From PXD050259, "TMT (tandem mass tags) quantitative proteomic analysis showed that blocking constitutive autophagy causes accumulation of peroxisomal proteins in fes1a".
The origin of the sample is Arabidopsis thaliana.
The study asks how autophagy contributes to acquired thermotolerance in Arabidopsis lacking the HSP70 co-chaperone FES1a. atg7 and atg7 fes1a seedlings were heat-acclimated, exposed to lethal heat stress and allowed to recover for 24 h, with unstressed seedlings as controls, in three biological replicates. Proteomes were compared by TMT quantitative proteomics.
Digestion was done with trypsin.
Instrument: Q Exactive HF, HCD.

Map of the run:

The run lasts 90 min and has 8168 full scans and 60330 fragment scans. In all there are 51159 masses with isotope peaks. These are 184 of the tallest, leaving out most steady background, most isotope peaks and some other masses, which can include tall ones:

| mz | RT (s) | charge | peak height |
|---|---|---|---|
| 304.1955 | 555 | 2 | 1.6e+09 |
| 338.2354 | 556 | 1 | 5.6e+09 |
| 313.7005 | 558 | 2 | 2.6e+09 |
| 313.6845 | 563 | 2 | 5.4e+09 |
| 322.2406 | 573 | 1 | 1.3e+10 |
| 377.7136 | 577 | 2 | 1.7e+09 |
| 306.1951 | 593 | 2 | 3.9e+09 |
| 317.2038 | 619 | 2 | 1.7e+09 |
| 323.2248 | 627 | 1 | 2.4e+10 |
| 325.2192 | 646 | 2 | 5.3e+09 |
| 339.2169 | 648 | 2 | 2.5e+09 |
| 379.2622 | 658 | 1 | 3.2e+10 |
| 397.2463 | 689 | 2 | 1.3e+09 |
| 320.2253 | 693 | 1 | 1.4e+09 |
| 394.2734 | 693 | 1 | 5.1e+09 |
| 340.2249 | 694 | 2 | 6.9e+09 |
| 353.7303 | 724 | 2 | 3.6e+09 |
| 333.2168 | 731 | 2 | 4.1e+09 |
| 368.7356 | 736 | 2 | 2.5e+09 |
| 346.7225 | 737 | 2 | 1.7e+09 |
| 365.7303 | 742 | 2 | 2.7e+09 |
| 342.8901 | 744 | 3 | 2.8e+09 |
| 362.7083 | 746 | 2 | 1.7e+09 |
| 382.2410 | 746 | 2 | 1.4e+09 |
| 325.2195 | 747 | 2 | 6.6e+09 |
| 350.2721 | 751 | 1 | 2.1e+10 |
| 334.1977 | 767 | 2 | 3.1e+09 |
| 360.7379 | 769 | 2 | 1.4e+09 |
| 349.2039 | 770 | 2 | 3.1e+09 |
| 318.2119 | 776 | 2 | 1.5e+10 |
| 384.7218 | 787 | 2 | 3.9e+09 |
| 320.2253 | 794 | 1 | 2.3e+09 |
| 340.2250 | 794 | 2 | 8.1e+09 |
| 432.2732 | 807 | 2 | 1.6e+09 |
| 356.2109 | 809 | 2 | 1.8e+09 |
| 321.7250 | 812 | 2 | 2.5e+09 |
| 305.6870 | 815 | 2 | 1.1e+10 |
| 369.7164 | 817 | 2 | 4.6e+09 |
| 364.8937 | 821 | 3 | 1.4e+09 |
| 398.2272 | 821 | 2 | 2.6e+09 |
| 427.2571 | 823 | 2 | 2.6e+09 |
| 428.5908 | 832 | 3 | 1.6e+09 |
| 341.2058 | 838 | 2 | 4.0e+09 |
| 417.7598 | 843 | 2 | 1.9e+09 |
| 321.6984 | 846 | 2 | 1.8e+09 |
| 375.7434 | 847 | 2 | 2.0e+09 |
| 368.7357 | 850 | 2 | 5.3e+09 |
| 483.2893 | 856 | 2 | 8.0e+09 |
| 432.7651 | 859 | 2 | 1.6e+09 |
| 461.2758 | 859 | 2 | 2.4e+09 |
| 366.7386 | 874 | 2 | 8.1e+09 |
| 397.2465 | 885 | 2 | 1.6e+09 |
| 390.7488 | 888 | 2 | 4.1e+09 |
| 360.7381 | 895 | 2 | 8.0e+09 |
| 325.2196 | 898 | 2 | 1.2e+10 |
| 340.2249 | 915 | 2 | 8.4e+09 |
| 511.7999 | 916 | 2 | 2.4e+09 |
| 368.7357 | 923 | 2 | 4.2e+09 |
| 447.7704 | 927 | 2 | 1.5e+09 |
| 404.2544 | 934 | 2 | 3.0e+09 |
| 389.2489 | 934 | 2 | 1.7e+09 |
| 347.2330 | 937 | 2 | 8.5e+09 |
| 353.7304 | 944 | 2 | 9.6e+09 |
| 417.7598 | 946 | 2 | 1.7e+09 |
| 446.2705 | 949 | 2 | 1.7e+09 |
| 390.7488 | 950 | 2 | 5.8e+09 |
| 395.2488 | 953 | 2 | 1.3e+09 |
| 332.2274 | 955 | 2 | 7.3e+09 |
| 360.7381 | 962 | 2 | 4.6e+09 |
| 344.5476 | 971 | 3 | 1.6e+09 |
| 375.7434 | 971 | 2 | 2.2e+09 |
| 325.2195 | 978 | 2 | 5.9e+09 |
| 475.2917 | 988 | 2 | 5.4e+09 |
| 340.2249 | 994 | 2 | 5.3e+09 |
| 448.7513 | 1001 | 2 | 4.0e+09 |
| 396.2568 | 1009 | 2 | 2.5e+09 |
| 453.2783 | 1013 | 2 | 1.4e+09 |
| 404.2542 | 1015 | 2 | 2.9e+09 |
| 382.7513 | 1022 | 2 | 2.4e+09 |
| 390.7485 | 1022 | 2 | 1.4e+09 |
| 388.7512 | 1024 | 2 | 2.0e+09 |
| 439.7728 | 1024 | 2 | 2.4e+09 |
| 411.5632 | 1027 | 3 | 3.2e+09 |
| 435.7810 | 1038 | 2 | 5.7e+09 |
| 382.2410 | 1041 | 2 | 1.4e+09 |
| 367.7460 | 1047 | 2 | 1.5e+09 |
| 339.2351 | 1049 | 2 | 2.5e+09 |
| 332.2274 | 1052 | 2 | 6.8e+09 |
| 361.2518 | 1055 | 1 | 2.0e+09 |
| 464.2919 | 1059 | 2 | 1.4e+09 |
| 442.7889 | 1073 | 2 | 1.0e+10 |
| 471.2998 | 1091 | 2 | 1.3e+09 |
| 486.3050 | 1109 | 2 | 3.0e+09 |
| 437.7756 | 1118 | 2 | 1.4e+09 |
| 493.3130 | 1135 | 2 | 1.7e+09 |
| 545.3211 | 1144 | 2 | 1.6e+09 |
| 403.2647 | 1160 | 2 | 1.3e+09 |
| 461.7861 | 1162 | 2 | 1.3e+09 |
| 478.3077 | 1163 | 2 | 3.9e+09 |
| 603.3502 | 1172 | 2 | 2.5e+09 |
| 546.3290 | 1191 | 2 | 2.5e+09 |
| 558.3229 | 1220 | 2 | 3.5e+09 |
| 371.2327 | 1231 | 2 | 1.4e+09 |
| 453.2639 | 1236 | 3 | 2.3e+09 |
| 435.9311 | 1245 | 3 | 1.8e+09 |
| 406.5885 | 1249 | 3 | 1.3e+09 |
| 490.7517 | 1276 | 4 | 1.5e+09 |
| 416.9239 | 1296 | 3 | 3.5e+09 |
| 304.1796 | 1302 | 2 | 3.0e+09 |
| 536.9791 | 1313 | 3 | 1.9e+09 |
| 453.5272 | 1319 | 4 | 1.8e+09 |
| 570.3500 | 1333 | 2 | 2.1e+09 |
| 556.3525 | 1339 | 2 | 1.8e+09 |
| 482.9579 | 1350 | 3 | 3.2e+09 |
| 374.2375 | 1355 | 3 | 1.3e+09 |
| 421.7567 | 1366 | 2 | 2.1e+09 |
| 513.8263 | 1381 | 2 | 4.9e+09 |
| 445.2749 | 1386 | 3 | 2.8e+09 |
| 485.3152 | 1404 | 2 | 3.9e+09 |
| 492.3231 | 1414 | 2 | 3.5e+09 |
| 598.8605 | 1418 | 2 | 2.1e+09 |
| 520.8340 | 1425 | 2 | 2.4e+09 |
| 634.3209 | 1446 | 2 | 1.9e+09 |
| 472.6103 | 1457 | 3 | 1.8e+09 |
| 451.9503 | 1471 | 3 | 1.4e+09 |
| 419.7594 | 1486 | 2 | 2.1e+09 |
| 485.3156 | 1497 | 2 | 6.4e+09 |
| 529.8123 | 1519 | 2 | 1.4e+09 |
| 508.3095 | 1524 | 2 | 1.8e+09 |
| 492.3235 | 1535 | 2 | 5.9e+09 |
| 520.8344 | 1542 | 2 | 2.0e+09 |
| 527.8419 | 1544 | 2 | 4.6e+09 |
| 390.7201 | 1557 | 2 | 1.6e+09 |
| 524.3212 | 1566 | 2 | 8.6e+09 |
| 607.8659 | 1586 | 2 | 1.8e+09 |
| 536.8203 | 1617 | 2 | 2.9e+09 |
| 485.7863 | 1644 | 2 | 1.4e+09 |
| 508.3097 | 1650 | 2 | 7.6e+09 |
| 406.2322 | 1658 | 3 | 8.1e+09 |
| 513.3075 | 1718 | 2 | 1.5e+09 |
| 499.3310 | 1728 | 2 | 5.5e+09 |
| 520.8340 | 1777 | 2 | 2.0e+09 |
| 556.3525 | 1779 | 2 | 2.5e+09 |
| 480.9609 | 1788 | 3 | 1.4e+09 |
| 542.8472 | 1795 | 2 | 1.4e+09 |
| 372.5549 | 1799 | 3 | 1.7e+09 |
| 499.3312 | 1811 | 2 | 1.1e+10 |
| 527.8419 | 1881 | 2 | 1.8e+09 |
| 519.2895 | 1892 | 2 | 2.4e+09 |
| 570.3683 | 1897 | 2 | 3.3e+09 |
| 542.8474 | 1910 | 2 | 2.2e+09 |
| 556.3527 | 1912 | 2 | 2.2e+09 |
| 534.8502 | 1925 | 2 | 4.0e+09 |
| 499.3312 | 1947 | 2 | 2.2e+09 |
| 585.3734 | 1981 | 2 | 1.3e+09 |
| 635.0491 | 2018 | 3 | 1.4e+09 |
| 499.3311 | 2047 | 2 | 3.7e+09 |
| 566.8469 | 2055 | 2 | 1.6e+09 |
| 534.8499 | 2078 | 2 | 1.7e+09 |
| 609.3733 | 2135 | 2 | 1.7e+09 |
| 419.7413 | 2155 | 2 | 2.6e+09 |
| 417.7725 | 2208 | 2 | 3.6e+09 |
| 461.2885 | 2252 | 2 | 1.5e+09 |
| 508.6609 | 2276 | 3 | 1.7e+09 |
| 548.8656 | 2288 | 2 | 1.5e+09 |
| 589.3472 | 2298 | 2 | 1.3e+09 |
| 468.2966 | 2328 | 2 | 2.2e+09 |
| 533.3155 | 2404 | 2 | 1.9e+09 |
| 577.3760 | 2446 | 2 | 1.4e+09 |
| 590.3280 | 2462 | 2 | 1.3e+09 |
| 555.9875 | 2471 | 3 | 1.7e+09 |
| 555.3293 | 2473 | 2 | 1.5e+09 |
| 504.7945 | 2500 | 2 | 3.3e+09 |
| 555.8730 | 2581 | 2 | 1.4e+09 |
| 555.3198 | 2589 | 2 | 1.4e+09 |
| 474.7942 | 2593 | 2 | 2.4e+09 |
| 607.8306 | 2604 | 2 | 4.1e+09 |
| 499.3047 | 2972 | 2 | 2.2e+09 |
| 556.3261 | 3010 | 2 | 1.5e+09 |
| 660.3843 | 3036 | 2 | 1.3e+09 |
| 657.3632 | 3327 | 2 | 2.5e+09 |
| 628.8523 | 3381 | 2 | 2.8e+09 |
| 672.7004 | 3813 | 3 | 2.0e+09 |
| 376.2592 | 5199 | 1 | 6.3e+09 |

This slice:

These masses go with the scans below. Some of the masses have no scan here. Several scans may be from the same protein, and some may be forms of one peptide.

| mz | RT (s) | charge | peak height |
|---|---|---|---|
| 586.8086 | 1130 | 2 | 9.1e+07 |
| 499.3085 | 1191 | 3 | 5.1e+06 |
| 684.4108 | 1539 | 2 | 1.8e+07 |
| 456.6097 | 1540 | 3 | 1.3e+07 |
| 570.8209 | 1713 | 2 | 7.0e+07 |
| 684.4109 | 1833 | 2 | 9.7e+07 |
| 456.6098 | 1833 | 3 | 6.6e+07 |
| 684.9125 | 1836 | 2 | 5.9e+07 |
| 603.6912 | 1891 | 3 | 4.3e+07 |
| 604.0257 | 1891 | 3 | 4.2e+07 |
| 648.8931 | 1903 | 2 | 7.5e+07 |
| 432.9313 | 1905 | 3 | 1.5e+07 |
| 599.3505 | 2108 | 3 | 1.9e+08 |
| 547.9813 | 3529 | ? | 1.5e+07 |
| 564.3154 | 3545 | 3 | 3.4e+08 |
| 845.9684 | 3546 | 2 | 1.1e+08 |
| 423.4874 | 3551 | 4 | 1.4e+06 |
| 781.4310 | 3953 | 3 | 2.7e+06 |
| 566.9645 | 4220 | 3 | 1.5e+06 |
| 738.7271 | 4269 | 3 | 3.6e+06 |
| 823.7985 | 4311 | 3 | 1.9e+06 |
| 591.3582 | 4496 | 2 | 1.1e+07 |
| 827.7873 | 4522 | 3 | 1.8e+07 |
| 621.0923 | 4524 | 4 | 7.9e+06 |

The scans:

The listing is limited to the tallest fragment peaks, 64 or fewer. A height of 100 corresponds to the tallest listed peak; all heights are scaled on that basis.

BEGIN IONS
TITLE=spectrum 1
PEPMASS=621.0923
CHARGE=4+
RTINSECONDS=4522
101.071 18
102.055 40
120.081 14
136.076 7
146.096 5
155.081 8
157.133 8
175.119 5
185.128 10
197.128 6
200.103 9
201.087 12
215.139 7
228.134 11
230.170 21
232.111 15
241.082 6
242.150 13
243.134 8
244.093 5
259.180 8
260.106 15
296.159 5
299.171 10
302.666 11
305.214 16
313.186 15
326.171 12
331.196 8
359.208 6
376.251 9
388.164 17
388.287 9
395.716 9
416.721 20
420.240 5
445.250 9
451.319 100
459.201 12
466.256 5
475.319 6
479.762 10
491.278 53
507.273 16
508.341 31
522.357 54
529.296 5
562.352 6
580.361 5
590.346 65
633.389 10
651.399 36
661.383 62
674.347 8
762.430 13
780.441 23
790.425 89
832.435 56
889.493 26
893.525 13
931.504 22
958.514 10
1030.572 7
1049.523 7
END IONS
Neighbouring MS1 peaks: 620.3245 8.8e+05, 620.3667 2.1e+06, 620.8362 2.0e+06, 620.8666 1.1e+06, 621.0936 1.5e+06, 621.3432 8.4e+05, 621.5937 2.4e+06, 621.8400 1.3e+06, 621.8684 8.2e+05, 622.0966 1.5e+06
Proposed peptides:
* (tmtpro)-ADVAEVC(cam)VQALQLEEAK(tmtpro), probability 99%
Source protein: Uncharacterized protein At2g37660, chloroplastic (At2g37660, O80934)
Ion assignments: 451.319 is y1, 790.425 is b5, 590.346 is b3, 661.383 is b4, 522.357 is y2, 491.278 is b2, 102.055 is imm. E, 651.399 is y3, 889.493 is b6, 780.441 is y4, 101.071 is imm. Q, 388.164 is int C(cam)VQ, 305.214 is tag ion, 260.106 is int VC(cam), 232.111 is int VC(cam)-CO, 313.186 is int QAL, 242.150 is int LQ, 762.430 is y4-H2O, 893.525 is y5, 201.087 is int AE, 459.201 is int C(cam)VQA, 228.134 is int VQ, 185.128 is int AL, 299.171 is int VQA, 633.389 is y3-H2O, 376.251 is b1, 200.103 is int QA, 243.134 is int LE, 157.133 is int AL-CO, 1049.523 is b7, 215.139 is int LE-CO, 562.352 is a3

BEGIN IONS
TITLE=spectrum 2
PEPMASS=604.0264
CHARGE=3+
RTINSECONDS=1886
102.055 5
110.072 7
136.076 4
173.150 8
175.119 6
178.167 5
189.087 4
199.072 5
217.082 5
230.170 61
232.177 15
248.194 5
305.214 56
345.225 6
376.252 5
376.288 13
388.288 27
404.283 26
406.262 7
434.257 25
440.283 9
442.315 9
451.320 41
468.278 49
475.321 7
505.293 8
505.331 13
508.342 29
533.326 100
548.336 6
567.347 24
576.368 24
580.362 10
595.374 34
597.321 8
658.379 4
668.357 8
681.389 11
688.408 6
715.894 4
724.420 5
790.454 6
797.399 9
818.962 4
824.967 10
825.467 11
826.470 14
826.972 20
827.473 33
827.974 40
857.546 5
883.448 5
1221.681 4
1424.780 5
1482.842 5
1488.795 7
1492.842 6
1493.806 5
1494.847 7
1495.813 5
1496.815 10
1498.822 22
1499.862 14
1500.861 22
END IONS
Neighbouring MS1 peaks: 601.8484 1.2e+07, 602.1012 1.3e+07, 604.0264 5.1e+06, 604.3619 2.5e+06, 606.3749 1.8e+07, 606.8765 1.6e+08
Proposed peptides:
* (tmtpro)-EYAEK(tmtpro)EK(tmtpro) isolated at M+1, probability 90%
Source protein: Large ribosomal subunit protein uL30y (RPL7B, P60040)
Ion assignments: 305.214 is tag ion, 451.320 is y1, 434.257 is b1, 580.362 is y2, 797.399 is b4, 597.321 is b2, 668.357 is b3, 406.262 is a1, 688.408 is y6++, 102.055 is imm. E, 136.076 is imm. Y

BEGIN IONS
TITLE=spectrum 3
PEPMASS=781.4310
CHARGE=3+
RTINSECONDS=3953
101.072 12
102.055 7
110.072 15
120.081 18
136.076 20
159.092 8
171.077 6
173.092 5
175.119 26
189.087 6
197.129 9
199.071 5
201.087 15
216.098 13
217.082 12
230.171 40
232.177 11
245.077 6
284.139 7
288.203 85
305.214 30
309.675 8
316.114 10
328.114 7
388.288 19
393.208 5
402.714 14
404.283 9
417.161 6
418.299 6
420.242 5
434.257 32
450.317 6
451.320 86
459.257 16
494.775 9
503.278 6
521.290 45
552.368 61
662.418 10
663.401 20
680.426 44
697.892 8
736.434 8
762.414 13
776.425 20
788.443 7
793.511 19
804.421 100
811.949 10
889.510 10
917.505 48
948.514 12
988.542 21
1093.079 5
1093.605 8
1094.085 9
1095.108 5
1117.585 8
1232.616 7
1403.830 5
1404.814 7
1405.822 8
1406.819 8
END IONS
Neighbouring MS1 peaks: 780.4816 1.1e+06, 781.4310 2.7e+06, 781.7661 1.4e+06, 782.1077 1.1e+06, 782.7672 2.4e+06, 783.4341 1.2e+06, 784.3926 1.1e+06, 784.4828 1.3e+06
Proposed peptides:
* (tmtpro)-EK(tmtpro)INGEDEVFIGDIR, probability 90%
Source protein: Uncharacterized protein At2g37660, chloroplastic (At2g37660, O80934)
Ion assignments: 288.203 is y2, 434.257 is b1, 305.214 is tag ion, 175.119 is y1, 120.081 is imm. F, 762.414 is b8++, 948.514 is y8, 811.949 is b9++, 697.892 is b7++, 102.055 is imm. E

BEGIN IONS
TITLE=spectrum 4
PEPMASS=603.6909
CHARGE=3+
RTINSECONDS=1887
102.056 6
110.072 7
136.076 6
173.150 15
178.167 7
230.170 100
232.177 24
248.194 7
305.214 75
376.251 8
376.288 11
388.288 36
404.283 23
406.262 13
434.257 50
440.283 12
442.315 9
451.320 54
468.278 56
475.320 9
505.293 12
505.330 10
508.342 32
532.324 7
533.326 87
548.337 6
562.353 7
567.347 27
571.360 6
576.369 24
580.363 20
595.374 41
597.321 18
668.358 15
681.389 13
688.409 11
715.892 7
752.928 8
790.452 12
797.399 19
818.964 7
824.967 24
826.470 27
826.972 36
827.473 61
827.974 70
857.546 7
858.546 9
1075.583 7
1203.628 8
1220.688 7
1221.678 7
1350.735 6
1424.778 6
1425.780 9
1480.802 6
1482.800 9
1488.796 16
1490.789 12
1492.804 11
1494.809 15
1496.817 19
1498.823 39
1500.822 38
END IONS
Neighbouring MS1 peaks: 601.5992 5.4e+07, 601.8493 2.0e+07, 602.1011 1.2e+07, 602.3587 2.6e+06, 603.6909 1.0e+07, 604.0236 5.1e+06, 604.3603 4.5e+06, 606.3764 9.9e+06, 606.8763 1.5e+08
Proposed peptides:
* (tmtpro)-EYAEK(tmtpro)EK(tmtpro), probability 99%
Source protein: Large ribosomal subunit protein uL30y (RPL7B, P60040)
Ion assignments: 305.214 is tag ion, 451.320 is y1, 434.257 is b1, 580.363 is y2, 797.399 is b4, 597.321 is b2, 668.358 is b3, 406.262 is a1, 688.409 is y6++, 562.353 is y2-H2O, 102.056 is imm. E, 136.076 is imm. Y, 571.360 is y4++

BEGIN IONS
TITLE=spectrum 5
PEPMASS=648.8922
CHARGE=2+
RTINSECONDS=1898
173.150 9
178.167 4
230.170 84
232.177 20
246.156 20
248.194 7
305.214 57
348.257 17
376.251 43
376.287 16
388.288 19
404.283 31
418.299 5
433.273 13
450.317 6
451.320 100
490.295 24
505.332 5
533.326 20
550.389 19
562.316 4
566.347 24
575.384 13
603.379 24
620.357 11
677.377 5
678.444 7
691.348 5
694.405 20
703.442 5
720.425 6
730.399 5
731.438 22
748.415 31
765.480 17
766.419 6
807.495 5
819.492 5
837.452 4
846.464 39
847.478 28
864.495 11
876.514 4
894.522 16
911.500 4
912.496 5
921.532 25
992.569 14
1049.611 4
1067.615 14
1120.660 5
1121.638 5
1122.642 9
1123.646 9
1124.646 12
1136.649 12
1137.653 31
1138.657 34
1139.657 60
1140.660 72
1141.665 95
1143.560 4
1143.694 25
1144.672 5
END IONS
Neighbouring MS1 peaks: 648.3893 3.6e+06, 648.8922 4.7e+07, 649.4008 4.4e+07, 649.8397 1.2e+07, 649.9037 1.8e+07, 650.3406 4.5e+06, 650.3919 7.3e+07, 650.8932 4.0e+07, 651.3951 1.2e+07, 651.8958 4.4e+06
Proposed peptides:
* (tmtpro)-AGGLQDK(tmtpro), probability 99%
Source protein: Uncharacterized protein At2g37660, chloroplastic (At2g37660, O80934)
Ion assignments: 451.320 is y1, 305.214 is tag ion, 376.251 is b1, 846.464 is b6, 847.478 is y5-NH3, 921.532 is y6, 566.347 is y2, 603.379 is b4, 490.295 is b3, 731.438 is b5, 694.405 is y3, 348.257 is a1, 433.273 is b2, 575.384 is a4, 703.442 is a5, 807.495 is y4, 677.377 is y3-NH3

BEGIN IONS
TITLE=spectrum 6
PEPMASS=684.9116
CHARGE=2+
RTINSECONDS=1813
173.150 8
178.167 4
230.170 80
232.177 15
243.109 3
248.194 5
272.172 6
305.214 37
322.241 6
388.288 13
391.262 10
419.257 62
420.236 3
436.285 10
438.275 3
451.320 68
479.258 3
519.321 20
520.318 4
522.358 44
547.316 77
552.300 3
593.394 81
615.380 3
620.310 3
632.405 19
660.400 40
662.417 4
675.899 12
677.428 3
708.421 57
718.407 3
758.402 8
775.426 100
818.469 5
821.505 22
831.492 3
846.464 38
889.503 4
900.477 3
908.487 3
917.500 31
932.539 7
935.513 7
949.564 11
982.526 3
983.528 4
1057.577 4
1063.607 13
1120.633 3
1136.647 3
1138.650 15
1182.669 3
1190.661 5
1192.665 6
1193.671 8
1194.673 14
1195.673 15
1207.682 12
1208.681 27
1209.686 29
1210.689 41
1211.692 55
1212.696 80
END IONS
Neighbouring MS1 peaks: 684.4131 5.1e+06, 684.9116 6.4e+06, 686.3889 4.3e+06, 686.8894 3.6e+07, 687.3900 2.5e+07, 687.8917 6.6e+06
Proposed peptides:
* (tmtpro)-NQIDAAK(tmtpro) isolated at M+1, probability 99%
Source protein: Uncharacterized protein At2g37660, chloroplastic (At2g37660, O80934) (or a close relative)
Ion assignments: 775.426 is b4, 593.394 is y3, 547.316 is b2, 451.320 is y1, 419.257 is b1, 708.421 is y4, 522.358 is y2, 660.400 is b3, 846.464 is b5, 305.214 is tag ion, 917.500 is b6, 821.505 is y5, 519.321 is a2, 632.405 is a3, 675.899 is prec-NH3++, 949.564 is y6, 391.262 is a1, 758.402 is b4-NH3, 932.539 is y6-NH3, 818.469 is a5, 889.503 is a6, 900.477 is b6-NH3

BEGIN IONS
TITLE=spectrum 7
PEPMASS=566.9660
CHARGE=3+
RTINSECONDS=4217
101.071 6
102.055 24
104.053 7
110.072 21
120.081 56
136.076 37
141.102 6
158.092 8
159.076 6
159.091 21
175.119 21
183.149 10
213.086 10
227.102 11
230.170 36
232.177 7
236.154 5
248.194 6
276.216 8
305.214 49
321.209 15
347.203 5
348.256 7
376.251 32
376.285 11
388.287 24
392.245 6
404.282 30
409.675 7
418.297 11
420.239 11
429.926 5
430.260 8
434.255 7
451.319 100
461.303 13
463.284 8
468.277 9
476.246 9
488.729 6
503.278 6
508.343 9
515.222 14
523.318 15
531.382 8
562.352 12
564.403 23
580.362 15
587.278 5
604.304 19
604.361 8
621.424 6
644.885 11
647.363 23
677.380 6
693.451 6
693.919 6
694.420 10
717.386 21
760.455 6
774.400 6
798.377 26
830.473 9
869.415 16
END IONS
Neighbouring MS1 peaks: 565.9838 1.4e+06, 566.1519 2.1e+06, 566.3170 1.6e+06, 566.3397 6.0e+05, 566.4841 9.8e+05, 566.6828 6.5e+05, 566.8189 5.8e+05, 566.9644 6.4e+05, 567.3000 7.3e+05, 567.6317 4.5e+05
Proposed peptides:
* (tmtpro)-AFC(cam)DALIQETAR, probability 99%
Source protein: Protein indeterminate-domain 4, chloroplastic (IDD4, Q8GYC1)
Ion assignments: 120.081 is imm. F, 305.214 is tag ion, 376.251 is b1, 798.377 is b4, 102.055 is imm. E, 175.119 is y1, 717.386 is y6, 604.304 is y5, 869.415 is b5, 523.318 is b2, 476.246 is y4, 830.473 is y7, 158.092 is y1-NH3, 348.256 is a1, 101.071 is imm. Q, 347.203 is y3, 587.278 is y5-NH3

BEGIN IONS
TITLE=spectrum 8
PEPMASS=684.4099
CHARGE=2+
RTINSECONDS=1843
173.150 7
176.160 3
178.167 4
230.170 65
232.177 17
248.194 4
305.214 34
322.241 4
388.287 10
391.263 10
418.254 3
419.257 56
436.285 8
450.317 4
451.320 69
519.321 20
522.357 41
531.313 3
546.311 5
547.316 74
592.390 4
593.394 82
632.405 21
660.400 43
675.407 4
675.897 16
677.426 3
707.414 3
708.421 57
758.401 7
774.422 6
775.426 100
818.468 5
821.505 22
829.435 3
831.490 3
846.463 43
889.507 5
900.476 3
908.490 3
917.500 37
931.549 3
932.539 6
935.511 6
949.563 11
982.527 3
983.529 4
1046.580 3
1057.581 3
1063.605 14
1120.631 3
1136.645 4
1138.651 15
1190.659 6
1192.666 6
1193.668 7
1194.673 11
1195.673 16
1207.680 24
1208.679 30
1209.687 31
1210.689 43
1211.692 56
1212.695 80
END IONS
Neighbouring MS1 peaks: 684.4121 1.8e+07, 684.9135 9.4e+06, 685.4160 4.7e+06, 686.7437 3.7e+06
Proposed peptides:
* (tmtpro)-NQIDAAK(tmtpro), probability 99%
Source protein: Uncharacterized protein At2g37660, chloroplastic (At2g37660, O80934) (or a close relative)
Ion assignments: 775.426 is b4, 593.394 is y3, 547.316 is b2, 451.320 is y1, 708.421 is y4, 419.257 is b1, 846.463 is b5, 660.400 is b3, 522.357 is y2, 917.500 is b6, 305.214 is tag ion, 821.505 is y5, 632.405 is a3, 519.321 is a2, 675.897 is prec-NH3++, 949.563 is y6, 391.263 is a1, 758.401 is b4-NH3, 932.539 is y6-NH3, 889.507 is a6, 818.468 is a5, 675.407 is prec-H2O++, 829.435 is b5-NH3, 931.549 is y6-H2O, 900.476 is b6-NH3

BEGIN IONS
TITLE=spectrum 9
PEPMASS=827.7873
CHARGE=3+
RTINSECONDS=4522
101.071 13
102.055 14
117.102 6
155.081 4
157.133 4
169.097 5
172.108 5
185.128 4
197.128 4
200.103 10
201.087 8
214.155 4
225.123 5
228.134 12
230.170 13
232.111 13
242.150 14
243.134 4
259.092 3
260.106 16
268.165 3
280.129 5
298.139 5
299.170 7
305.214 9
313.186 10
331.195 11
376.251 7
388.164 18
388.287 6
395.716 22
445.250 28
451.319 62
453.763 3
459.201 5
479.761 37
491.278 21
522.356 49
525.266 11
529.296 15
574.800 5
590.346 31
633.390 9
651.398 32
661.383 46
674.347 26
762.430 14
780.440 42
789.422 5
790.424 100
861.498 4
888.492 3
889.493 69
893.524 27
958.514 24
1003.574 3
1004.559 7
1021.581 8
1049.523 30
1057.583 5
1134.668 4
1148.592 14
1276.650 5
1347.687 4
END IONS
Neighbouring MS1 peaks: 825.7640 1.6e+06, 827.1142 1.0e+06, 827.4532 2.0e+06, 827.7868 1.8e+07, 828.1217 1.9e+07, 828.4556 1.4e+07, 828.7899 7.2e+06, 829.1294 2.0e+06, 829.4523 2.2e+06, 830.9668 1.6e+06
Same neutral mass as scan 1, at another charge and at about the same time. The peaks in common include scan 1's b5, b6, b7, y1, y2, y3, y4 and y5.
Proposed peptides:
* (tmtpro)-ADVAEVC(cam)VQALQLEEAK(tmtpro), probability 99%
Source protein: Uncharacterized protein At2g37660, chloroplastic (At2g37660, O80934)
Ion assignments: 790.424 is b5, 889.493 is b6, 451.319 is y1, 522.356 is y2, 661.383 is b4, 780.440 is y4, 651.398 is y3, 590.346 is b3, 1049.523 is b7, 893.524 is y5, 491.278 is b2, 388.164 is int C(cam)VQ, 260.106 is int VC(cam), 762.430 is y4-H2O, 242.150 is int LQ, 102.055 is imm. E, 1148.592 is b8, 232.111 is int VC(cam)-CO, 101.071 is imm. Q, 228.134 is int VQ, 313.186 is int QAL, 200.103 is int QA, 305.214 is tag ion, 633.390 is y3-H2O, 1021.581 is y6, 201.087 is int AE, 1004.559 is y6-NH3, 376.251 is b1, 299.170 is int VQA, 1276.650 is b9, 459.201 is int C(cam)VQA, 225.123 is int LE-H2O, 172.108 is int QA-CO, 157.133 is int AL-CO, 1134.668 is y7, 214.155 is int LQ-CO, 185.128 is int AL, 1347.687 is b10, 243.134 is int LE, 861.498 is a6, 1003.574 is y6-H2O, 259.092 is int EE

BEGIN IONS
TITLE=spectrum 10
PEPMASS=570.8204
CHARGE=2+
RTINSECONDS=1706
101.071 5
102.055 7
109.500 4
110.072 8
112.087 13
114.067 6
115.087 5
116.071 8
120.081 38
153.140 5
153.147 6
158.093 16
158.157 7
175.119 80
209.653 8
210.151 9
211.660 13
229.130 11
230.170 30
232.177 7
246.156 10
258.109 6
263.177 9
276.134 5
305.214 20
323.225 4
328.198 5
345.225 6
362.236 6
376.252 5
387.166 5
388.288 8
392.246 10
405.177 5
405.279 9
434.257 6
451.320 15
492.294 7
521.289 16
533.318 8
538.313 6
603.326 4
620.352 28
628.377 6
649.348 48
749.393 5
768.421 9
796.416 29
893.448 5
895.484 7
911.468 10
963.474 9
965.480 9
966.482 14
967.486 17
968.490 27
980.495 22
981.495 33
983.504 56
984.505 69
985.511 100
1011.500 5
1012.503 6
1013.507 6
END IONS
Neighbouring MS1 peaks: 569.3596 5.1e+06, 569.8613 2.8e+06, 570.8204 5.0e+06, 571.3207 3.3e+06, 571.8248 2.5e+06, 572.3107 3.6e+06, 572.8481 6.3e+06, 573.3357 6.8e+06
Proposed peptides:
* (tmtpro)-SEQFVAR, probability 99%
Source protein: Uncharacterized protein At2g37660, chloroplastic (At2g37660, O80934)
Ion assignments: 175.119 is y1, 649.348 is b3, 120.081 is imm. F, 796.416 is b4, 620.352 is y5, 305.214 is tag ion, 521.289 is b2, 158.093 is y1-NH3, 112.087 is imm. R-NH3, 229.130 is y2-NH3, 246.156 is y2, 392.246 is b1, 768.421 is a4, 492.294 is y4, 102.055 is imm. E, 895.484 is b5, 345.225 is y3, 101.071 is imm. Q, 749.393 is y6, 328.198 is y3-NH3, 405.177 is int EQF, 387.166 is int EQF-H2O, 603.326 is y5-NH3

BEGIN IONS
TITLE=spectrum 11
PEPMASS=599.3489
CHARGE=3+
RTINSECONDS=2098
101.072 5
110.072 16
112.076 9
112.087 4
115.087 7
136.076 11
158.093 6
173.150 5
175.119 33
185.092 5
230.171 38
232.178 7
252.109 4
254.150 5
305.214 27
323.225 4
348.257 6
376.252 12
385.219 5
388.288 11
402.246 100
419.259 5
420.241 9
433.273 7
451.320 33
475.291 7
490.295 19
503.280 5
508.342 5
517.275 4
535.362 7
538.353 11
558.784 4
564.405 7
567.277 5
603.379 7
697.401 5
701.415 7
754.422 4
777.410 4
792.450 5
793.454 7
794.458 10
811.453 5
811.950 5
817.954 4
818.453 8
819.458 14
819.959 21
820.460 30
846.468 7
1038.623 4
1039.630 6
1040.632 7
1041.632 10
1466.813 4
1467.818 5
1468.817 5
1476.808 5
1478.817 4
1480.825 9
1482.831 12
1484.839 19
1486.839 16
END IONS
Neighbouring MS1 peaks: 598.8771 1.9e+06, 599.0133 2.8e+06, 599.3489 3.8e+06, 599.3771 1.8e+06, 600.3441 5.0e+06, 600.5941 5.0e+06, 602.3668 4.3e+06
Proposed peptides:
* (tmtpro)-AGGLQDK(tmtpro)DGGIR isolated at M+1, probability 99%
Source protein: Uncharacterized protein At2g37660, chloroplastic (At2g37660, O80934)
Ion assignments: 402.246 is y4, 175.119 is y1, 305.214 is tag ion, 490.295 is b3, 376.252 is b1, 433.273 is b2, 603.379 is b4, 846.468 is b6, 475.291 is y6++, 348.257 is a1, 158.093 is y1-NH3, 697.401 is b8++, 101.072 is imm. Q, 385.219 is y4-NH3, 754.422 is b10++, 517.275 is y5, 112.087 is imm. R-NH3

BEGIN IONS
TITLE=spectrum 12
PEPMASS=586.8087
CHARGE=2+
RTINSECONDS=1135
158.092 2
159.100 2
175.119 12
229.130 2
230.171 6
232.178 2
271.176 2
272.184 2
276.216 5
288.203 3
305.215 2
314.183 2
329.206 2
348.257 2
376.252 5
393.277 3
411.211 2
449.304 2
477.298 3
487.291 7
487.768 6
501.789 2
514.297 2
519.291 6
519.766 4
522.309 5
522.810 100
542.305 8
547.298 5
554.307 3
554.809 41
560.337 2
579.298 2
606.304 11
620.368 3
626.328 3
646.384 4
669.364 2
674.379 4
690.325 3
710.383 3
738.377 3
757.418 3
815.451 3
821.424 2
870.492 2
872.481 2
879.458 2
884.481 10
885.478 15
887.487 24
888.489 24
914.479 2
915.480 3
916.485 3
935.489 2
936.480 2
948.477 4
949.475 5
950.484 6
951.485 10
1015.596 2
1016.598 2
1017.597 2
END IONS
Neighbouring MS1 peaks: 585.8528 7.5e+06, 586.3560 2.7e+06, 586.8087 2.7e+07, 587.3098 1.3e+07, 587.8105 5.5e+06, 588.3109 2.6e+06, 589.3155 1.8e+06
Proposed peptides:
* (tmtpro)-ATM(ox)NM(ox)LR, probability 80%
Source protein: Large ribosomal subunit protein uL30y (RPL7B, P60040), if the peptide is right
Ion assignments: 554.809 is prec-CH4SO++, 175.119 is y1, 376.252 is b1, 674.379 is b4-CH4SO, 288.203 is y2, 477.298 is b2, 738.377 is b4, 710.383 is a4, 449.304 is a2, 305.215 is tag ion, 158.092 is y1-NH3, 271.176 is y2-NH3, 348.257 is a1, 560.337 is b3-CH4SO

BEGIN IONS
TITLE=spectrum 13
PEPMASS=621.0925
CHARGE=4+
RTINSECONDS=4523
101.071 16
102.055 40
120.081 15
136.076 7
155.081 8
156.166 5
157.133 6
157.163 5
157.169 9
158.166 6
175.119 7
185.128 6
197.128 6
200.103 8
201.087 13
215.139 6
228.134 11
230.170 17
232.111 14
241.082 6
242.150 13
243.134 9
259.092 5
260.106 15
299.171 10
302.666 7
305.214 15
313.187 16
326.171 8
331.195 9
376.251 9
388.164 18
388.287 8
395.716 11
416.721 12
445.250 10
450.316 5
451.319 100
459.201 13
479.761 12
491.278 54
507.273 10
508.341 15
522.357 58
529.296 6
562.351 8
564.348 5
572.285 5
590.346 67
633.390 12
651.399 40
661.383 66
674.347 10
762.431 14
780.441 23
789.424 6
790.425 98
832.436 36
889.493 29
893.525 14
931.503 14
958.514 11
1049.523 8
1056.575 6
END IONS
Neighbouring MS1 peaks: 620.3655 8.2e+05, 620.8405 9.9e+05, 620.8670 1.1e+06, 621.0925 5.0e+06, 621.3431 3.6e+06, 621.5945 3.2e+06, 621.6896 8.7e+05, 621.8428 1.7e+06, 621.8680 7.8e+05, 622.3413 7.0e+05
The same precursor as scan 1 and at about the same time. The peaks in common include that scan's b5, b6, b7, y1, y2, y3, y4 and y5.
Proposed peptides:
* (tmtpro)-ADVAEVC(cam)VQALQLEEAK(tmtpro), probability 99%
Source protein: Uncharacterized protein At2g37660, chloroplastic (At2g37660, O80934)
Ion assignments: 451.319 is y1, 790.425 is b5, 590.346 is b3, 661.383 is b4, 522.357 is y2, 491.278 is b2, 102.055 is imm. E, 651.399 is y3, 889.493 is b6, 780.441 is y4, 388.164 is int C(cam)VQ, 101.071 is imm. Q, 313.187 is int QAL, 260.106 is int VC(cam), 305.214 is tag ion, 893.525 is y5, 232.111 is int VC(cam)-CO, 762.431 is y4-H2O, 201.087 is int AE, 242.150 is int LQ, 459.201 is int C(cam)VQA, 633.390 is y3-H2O, 228.134 is int VQ, 299.171 is int VQA, 243.134 is int LE, 376.251 is b1, 562.351 is a3, 200.103 is int QA, 1049.523 is b7, 185.128 is int AL, 215.139 is int LE-CO, 241.082 is int EE-H2O, 157.133 is int AL-CO, 259.092 is int EE

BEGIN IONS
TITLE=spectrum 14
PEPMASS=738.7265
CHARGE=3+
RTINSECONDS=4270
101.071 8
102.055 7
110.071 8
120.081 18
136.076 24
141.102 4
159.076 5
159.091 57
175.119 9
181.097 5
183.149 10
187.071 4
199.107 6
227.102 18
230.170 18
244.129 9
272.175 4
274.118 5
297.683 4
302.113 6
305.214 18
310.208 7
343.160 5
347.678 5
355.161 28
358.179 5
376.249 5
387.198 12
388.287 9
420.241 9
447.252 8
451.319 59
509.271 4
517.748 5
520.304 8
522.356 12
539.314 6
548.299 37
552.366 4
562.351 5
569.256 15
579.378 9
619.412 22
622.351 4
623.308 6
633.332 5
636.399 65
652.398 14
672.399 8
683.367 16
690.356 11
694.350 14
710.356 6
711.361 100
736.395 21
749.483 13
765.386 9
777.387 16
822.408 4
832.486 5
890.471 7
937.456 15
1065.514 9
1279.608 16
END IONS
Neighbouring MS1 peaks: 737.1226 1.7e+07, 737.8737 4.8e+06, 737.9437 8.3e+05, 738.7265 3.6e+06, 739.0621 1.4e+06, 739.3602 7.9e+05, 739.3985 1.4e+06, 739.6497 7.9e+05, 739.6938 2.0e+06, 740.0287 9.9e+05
Proposed peptides:
* (tmtpro)-DGAYPEQVDWIGQK(tmtpro), probability 99%
Source protein: Uncharacterized protein At2g37660, chloroplastic (At2g37660, O80934)
Ion assignments: 711.361 is b4, 636.399 is y3, 451.319 is y1, 159.091 is imm. W, 548.299 is b3, 355.161 is int PEQ, 136.076 is imm. Y, 305.214 is tag ion, 227.102 is int PE, 683.367 is a4, 1279.608 is b9, 937.456 is b6, 569.256 is int PEQVD, 749.483 is y4, 1065.514 is b7, 420.241 is b1, 579.378 is y2, 520.304 is a3, 101.071 is imm. Q, 102.055 is imm. E, 199.107 is int PE-CO, 302.113 is int DW, 343.160 is int QVD, 274.118 is int DW-CO, 562.351 is y2-NH3

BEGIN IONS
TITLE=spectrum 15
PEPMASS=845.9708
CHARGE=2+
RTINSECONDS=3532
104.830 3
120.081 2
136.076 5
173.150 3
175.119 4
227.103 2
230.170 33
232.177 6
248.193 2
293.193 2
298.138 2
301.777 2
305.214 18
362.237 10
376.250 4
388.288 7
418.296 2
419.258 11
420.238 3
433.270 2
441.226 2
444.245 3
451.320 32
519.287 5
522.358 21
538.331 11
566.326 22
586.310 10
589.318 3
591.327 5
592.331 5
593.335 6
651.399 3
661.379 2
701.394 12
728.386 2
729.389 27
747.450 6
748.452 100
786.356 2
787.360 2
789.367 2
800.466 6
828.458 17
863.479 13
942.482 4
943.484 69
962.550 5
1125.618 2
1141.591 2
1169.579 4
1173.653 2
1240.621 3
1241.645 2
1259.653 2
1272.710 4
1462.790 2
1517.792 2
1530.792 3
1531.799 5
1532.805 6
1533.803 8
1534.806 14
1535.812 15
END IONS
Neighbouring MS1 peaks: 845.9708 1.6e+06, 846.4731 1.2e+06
Proposed peptides:
* (tmtpro)-GGFYVDPEAK(tmtpro), probability 99%
Source protein: Large ribosomal subunit protein uL30y (RPL7B, P60040) (or a close relative)
Ion assignments: 748.452 is y4, 943.484 is b6, 451.320 is y1, 729.389 is b4, 566.326 is b3, 522.358 is y2, 305.214 is tag ion, 828.458 is b5, 863.479 is y5, 701.394 is a4, 538.331 is a3, 419.258 is b2, 362.237 is b1, 800.466 is a5, 962.550 is y6, 136.076 is imm. Y, 1169.579 is b8, 1240.621 is b9, 651.399 is y3, 1141.591 is a8, 1125.618 is y7, 298.138 is int PEA, 227.103 is int PE, 120.081 is imm. F

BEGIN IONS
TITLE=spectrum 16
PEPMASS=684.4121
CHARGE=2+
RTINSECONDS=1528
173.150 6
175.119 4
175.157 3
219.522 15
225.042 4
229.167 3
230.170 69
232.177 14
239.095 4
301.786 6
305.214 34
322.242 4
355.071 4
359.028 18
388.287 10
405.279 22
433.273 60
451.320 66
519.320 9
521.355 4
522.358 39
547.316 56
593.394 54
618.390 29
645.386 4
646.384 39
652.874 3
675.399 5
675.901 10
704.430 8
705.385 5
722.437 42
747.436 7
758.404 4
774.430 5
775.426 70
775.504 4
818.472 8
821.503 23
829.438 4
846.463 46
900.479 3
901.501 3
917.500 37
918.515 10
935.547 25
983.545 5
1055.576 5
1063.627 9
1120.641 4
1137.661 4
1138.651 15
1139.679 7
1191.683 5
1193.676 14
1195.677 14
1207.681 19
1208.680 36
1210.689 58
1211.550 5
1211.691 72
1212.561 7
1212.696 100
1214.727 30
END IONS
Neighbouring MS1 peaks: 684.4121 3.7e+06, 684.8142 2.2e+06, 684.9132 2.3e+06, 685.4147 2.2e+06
Proposed peptides:
* (tmtpro)-QNVEAAK(tmtpro), probability 99%
Source protein: Large ribosomal subunit protein uL30y (RPL7B, P60040)
Ion assignments: 775.426 is b4, 451.320 is y1, 433.273 is b1, 547.316 is b2, 593.394 is y3, 846.463 is b5, 722.437 is y4, 646.384 is b3, 522.358 is y2, 917.500 is b6, 305.214 is tag ion, 618.390 is a3, 935.547 is y6, 821.503 is y5, 405.279 is a1, 918.515 is y6-NH3, 675.901 is prec-NH3++, 519.320 is a2, 704.430 is y4-H2O, 818.472 is a5, 747.436 is a4, 675.399 is prec-H2O++, 758.404 is b4-NH3, 829.438 is b5-NH3, 900.479 is b6-NH3

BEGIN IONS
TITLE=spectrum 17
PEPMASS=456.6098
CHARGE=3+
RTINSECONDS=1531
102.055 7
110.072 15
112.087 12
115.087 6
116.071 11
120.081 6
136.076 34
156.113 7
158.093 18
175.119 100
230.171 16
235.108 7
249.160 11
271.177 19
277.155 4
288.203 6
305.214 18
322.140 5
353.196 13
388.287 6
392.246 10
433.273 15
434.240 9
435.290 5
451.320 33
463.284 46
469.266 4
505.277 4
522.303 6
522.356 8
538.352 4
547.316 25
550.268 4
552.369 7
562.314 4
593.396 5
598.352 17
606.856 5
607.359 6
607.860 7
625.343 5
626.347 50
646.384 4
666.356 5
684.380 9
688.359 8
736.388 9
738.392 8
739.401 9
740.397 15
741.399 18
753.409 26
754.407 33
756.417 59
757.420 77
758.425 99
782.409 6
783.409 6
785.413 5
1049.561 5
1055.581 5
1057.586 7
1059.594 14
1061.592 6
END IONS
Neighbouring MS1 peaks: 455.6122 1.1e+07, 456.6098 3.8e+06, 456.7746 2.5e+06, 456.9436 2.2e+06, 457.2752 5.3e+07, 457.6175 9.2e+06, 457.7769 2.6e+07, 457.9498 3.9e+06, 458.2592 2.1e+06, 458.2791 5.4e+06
The same neutral mass as scan 16, at another charge and at about the same time. Recurring here: scan 16's b1, b2, b3, y1, y2 and y3.
Proposed peptides:
* (tmtpro)-QNVEAAK(tmtpro), probability 95%
Source protein: Large ribosomal subunit protein uL30y (RPL7B, P60040)
Ion assignments: 757.420 is b4-H2O, 451.320 is y1, 547.316 is b2, 305.214 is tag ion, 433.273 is b1, 522.356 is y2, 102.055 is imm. E, 593.396 is y3, 646.384 is b3

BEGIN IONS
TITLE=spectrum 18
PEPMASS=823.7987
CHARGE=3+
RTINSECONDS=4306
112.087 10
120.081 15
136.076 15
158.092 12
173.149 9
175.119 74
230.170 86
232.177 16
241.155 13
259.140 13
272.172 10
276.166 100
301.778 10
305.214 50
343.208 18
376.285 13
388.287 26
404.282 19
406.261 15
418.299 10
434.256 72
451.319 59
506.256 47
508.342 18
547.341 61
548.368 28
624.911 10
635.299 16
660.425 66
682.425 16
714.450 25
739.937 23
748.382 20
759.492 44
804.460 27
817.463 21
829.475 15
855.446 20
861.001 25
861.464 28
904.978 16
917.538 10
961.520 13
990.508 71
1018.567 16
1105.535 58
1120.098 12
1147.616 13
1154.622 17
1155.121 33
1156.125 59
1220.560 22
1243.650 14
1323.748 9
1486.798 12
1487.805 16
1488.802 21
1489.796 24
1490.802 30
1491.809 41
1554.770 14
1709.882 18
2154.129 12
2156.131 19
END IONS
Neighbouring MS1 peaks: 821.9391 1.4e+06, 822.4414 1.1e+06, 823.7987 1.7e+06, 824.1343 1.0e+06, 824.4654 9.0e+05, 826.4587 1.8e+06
Proposed peptides:
* (tmtpro)-ELLVGK(tmtpro)DDELLETETR isolated at M+1, probability 99%
Source protein: Uncharacterized protein At2g37660, chloroplastic (At2g37660, O80934)
Ion assignments: 276.166 is y2, 175.119 is y1, 434.256 is b1, 990.508 is y8, 660.425 is b3, 547.341 is b2, 1105.535 is y9, 305.214 is tag ion, 506.256 is y4, 759.492 is b4, 861.464 is y7, 804.460 is b9++, 861.001 is b10++, 739.937 is b8++, 1220.560 is y10, 817.463 is prec-H2O+++, 748.382 is y6, 855.446 is y12++, 1709.882 is y12, 635.299 is y5, 682.425 is b7++, 904.978 is y13++, 406.261 is a1, 259.140 is y2-NH3, 961.520 is y14++, 158.092 is y1-NH3, 917.538 is b11++, 112.087 is imm. R-NH3, 624.911 is b6++

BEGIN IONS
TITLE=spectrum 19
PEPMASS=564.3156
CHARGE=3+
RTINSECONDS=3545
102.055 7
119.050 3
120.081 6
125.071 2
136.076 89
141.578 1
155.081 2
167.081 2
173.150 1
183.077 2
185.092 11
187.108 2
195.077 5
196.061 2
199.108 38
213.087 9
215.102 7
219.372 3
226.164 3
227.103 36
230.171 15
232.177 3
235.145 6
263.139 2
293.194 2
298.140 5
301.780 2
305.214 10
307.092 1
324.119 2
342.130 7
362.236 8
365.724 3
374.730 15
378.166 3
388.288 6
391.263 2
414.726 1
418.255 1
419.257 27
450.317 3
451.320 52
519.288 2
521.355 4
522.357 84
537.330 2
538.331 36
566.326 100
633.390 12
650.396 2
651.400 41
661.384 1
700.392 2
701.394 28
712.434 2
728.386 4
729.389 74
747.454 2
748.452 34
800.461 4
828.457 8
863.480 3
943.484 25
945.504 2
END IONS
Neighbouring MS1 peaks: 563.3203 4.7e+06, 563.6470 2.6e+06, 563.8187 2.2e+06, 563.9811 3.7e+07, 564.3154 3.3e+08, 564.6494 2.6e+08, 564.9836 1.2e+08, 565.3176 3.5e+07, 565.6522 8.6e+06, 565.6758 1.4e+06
Same neutral mass as scan 15, in a different charge state and at about the same time. Recurring here: scan 15's b4, b5, b6, y1, y2, y3, y4 and y5.
Proposed peptides:
* (tmtpro)-GGFYVDPEAK(tmtpro), probability 99%
Source protein: Large ribosomal subunit protein uL30y (RPL7B, P60040) (or a close relative)
Ion assignments: 566.326 is b3, 136.076 is imm. Y, 522.357 is y2, 729.389 is b4, 451.320 is y1, 651.400 is y3, 199.108 is int PE-CO, 227.103 is int PE, 538.331 is a3, 748.452 is y4, 701.394 is a4, 419.257 is b2, 943.484 is b6, 374.730 is y4++, 633.390 is y3-H2O, 185.092 is int DP-CO, 305.214 is tag ion, 213.087 is int DP, 362.236 is b1, 828.457 is b5, 102.055 is imm. E, 342.130 is int DPE, 215.102 is int VD, 120.081 is imm. F, 235.145 is int YV-CO, 298.140 is int PEA, 800.461 is a5, 863.480 is y5, 378.166 is int YVD, 365.724 is y4-H2O++, 226.164 is y1++, 324.119 is int DPE-H2O, 391.263 is a2, 263.139 is int YV, 187.108 is int VD-CO

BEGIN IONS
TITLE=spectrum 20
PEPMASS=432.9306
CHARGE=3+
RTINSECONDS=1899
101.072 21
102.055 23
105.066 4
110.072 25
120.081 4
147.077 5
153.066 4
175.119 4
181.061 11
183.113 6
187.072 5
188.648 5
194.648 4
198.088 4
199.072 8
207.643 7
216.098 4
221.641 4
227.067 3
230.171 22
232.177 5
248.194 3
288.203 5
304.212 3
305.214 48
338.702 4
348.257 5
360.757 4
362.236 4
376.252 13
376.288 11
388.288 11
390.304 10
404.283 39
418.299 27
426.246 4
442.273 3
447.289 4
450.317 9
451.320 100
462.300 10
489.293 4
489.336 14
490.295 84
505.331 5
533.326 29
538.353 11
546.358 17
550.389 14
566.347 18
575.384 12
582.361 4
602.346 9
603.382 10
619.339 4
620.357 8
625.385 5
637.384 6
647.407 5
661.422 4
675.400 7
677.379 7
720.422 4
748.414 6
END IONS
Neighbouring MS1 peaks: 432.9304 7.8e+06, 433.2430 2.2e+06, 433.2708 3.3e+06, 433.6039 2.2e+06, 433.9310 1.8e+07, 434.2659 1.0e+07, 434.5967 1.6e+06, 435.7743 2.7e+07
Same neutral mass as scan 5, in a different charge state and at about the same time. Shared peaks include scan 5's b1, b3, b4, y1 and y2.
Proposed peptides:
* (tmtpro)-AGGLQDK(tmtpro), probability 95%
Source protein: Uncharacterized protein At2g37660, chloroplastic (At2g37660, O80934)
Ion assignments: 451.320 is y1, 490.295 is b3, 305.214 is tag ion, 101.072 is imm. Q, 566.347 is y2, 376.252 is b1, 575.384 is a4, 462.300 is a3, 603.382 is b4, 677.379 is y3-NH3, 348.257 is a1, 338.702 is y3-H2O++

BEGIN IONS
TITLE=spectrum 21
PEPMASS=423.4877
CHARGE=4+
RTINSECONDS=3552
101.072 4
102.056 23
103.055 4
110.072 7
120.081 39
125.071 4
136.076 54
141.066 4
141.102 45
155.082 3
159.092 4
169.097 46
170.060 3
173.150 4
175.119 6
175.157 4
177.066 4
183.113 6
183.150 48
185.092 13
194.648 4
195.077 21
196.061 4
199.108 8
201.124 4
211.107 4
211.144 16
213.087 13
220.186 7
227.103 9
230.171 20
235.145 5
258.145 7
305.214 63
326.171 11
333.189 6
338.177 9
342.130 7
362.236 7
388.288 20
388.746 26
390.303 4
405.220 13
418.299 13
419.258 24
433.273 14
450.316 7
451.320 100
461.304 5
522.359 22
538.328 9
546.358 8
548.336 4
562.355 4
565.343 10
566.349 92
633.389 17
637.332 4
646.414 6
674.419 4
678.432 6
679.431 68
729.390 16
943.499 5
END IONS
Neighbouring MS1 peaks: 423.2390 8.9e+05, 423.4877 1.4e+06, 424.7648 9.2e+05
Same neutral mass as scan 19, at another charge and at about the same time. The peaks in common include scan 19's b1, b2, b4, y1 and y2.
Proposed peptides:
* (tmtpro)-GGFYVDPEAK(tmtpro), probability 99%
Source protein: Large ribosomal subunit protein uL30y (RPL7B, P60040) (or a close relative)
Ion assignments: 451.320 is y1, 305.214 is tag ion, 136.076 is imm. Y, 120.081 is imm. F, 419.258 is b2, 102.056 is imm. E, 522.359 is y2, 633.389 is y3-H2O, 729.390 is b4, 538.328 is a3, 342.130 is int DPE, 362.236 is b1

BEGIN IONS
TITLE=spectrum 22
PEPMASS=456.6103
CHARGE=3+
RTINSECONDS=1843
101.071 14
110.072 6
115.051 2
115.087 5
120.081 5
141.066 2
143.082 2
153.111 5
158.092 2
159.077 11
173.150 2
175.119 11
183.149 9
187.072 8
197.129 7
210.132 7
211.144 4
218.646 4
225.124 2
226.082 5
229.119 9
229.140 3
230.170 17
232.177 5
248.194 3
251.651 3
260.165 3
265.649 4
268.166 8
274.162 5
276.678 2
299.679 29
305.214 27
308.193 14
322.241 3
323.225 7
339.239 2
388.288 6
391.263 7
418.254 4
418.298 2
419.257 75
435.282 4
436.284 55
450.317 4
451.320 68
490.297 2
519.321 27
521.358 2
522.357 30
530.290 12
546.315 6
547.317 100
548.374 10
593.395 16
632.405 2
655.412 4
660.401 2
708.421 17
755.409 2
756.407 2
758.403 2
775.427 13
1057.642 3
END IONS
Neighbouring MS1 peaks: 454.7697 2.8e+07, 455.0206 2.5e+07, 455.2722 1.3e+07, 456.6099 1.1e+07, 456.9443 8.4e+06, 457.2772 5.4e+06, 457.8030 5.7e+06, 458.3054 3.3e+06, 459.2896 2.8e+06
Same neutral mass as scan 8, at another charge and at about the same time. Shared peaks include scan 8's b1, b2, b3, b4, y1, y2, y3 and y4.
Proposed peptides:
* (tmtpro)-NQIDAAK(tmtpro), probability 99%
Source protein: Uncharacterized protein At2g37660, chloroplastic (At2g37660, O80934) (or a close relative)
Ion assignments: 547.317 is b2, 419.257 is b1, 451.320 is y1, 522.357 is y2, 305.214 is tag ion, 519.321 is a2, 708.421 is y4, 593.395 is y3, 101.071 is imm. Q, 775.427 is b4, 530.290 is b2-NH3, 159.077 is int DA-CO, 229.119 is int ID, 187.072 is int DA, 391.263 is a1, 115.087 is int AA-CO, 660.401 is b3, 758.403 is b4-NH3, 632.405 is a3, 143.082 is int AA

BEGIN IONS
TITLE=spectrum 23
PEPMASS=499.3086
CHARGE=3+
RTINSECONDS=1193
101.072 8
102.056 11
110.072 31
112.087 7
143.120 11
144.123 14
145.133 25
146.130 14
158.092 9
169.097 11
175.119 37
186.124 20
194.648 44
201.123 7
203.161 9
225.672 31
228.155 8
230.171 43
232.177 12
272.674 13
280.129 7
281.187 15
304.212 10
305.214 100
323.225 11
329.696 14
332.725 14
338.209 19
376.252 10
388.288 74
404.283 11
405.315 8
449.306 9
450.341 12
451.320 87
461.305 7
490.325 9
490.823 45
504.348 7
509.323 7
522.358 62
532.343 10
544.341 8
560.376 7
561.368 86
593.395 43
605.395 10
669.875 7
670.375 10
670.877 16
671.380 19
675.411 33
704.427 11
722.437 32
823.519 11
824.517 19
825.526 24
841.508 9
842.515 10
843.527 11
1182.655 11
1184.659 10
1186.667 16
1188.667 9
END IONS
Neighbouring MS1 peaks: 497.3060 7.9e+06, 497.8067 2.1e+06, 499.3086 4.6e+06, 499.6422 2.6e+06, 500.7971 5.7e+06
Compared with scan 16, this peptide measures about 128.09 Da heavier. Recurring here: that scan's y1, y2, y3 and y4. Shifted by that mass: that scan's b1 to 561.368 (b2 here), b2 to 675.411 (b3 here).
Proposed peptides:
* K(tmtpro)QNVEAAK(tmtpro), probability 85%
* (tmtpro)-KQNVEAAK(tmtpro), probability 5%
The peaks do not settle the modification site.
Source protein: Large ribosomal subunit protein uL30y (RPL7B, P60040)
Ion assignments (best match): 305.214 is tag ion, 451.320 is y1, 561.368 is b2, 522.358 is y2, 593.395 is y3, 675.411 is b3, 722.437 is y4, 338.209 is b3++, 281.187 is b2++, 329.696 is b3-NH3++, 272.674 is b2-NH3++, 704.427 is y4-H2O, 102.056 is imm. E, 544.341 is b2-NH3, 405.315 is a1, 101.072 is imm. Q, 504.348 is y2-H2O

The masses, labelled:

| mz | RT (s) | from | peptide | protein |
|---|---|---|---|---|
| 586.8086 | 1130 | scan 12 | (tmtpro)-ATM(ox)NM(ox)LR (uncertain) | RPL7B, if the peptide is right |
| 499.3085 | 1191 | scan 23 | K(tmtpro)QNVEAAK(tmtpro) (site uncertain) | RPL7B |
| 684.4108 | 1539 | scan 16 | (tmtpro)-QNVEAAK(tmtpro) | RPL7B |
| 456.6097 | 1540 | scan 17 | (tmtpro)-QNVEAAK(tmtpro) | RPL7B |
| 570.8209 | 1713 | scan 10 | (tmtpro)-SEQFVAR | At2g37660 |
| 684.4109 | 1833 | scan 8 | (tmtpro)-NQIDAAK(tmtpro) | At2g37660 (or a close relative) |
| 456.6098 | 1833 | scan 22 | (tmtpro)-NQIDAAK(tmtpro) | At2g37660 (or a close relative) |
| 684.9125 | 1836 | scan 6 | (tmtpro)-NQIDAAK(tmtpro) isolated at M+1 | At2g37660 (or a close relative) |
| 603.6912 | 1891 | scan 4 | (tmtpro)-EYAEK(tmtpro)EK(tmtpro) | RPL7B |
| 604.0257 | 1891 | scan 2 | (tmtpro)-EYAEK(tmtpro)EK(tmtpro) isolated at M+1 | RPL7B |
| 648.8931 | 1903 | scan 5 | (tmtpro)-AGGLQDK(tmtpro) | At2g37660 |
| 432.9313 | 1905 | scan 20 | (tmtpro)-AGGLQDK(tmtpro) | At2g37660 |
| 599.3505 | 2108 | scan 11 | (tmtpro)-AGGLQDK(tmtpro)DGGIR isolated at M+1 | At2g37660 |
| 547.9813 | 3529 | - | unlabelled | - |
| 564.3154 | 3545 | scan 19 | (tmtpro)-GGFYVDPEAK(tmtpro) | RPL7B (or a close relative) |
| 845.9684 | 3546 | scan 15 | (tmtpro)-GGFYVDPEAK(tmtpro) | RPL7B (or a close relative) |
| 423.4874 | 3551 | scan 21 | (tmtpro)-GGFYVDPEAK(tmtpro) | RPL7B (or a close relative) |
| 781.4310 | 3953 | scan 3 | (tmtpro)-EK(tmtpro)INGEDEVFIGDIR | At2g37660 |
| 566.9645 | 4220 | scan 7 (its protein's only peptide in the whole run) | (tmtpro)-AFC(cam)DALIQETAR | IDD4 (rests on one peptide) |
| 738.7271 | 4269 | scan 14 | (tmtpro)-DGAYPEQVDWIGQK(tmtpro) | At2g37660 |
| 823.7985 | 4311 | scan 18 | (tmtpro)-ELLVGK(tmtpro)DDELLETETR isolated at M+1 | At2g37660 |
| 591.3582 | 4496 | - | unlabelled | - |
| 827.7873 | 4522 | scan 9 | (tmtpro)-ADVAEVC(cam)VQALQLEEAK(tmtpro) | At2g37660 |
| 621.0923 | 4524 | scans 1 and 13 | (tmtpro)-ADVAEVC(cam)VQALQLEEAK(tmtpro) | At2g37660 |

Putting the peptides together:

- Scans 1, 3, 5, 6, 8, 9, 10, 11, 13, 14, 18, 20 and 22: 8 peptides of Uncharacterized protein At2g37660, chloroplastic (At2g37660, O80934). These scans cover residues 100-106, 116-130, 173-193, 246-273 and 278-294 of its 325 residues. 1 of the peptides could also come from a close relative.
- Scans 2, 4, 15, 16, 17, 19, 21 and 23: 4 peptides of Large ribosomal subunit protein uL30y (RPL7B, P60040). These scans cover residues 27-34, 54-60 and 73-82 of its 242 residues. 1 of the peptides could also come from a close relative. Scan 12 may belong here too.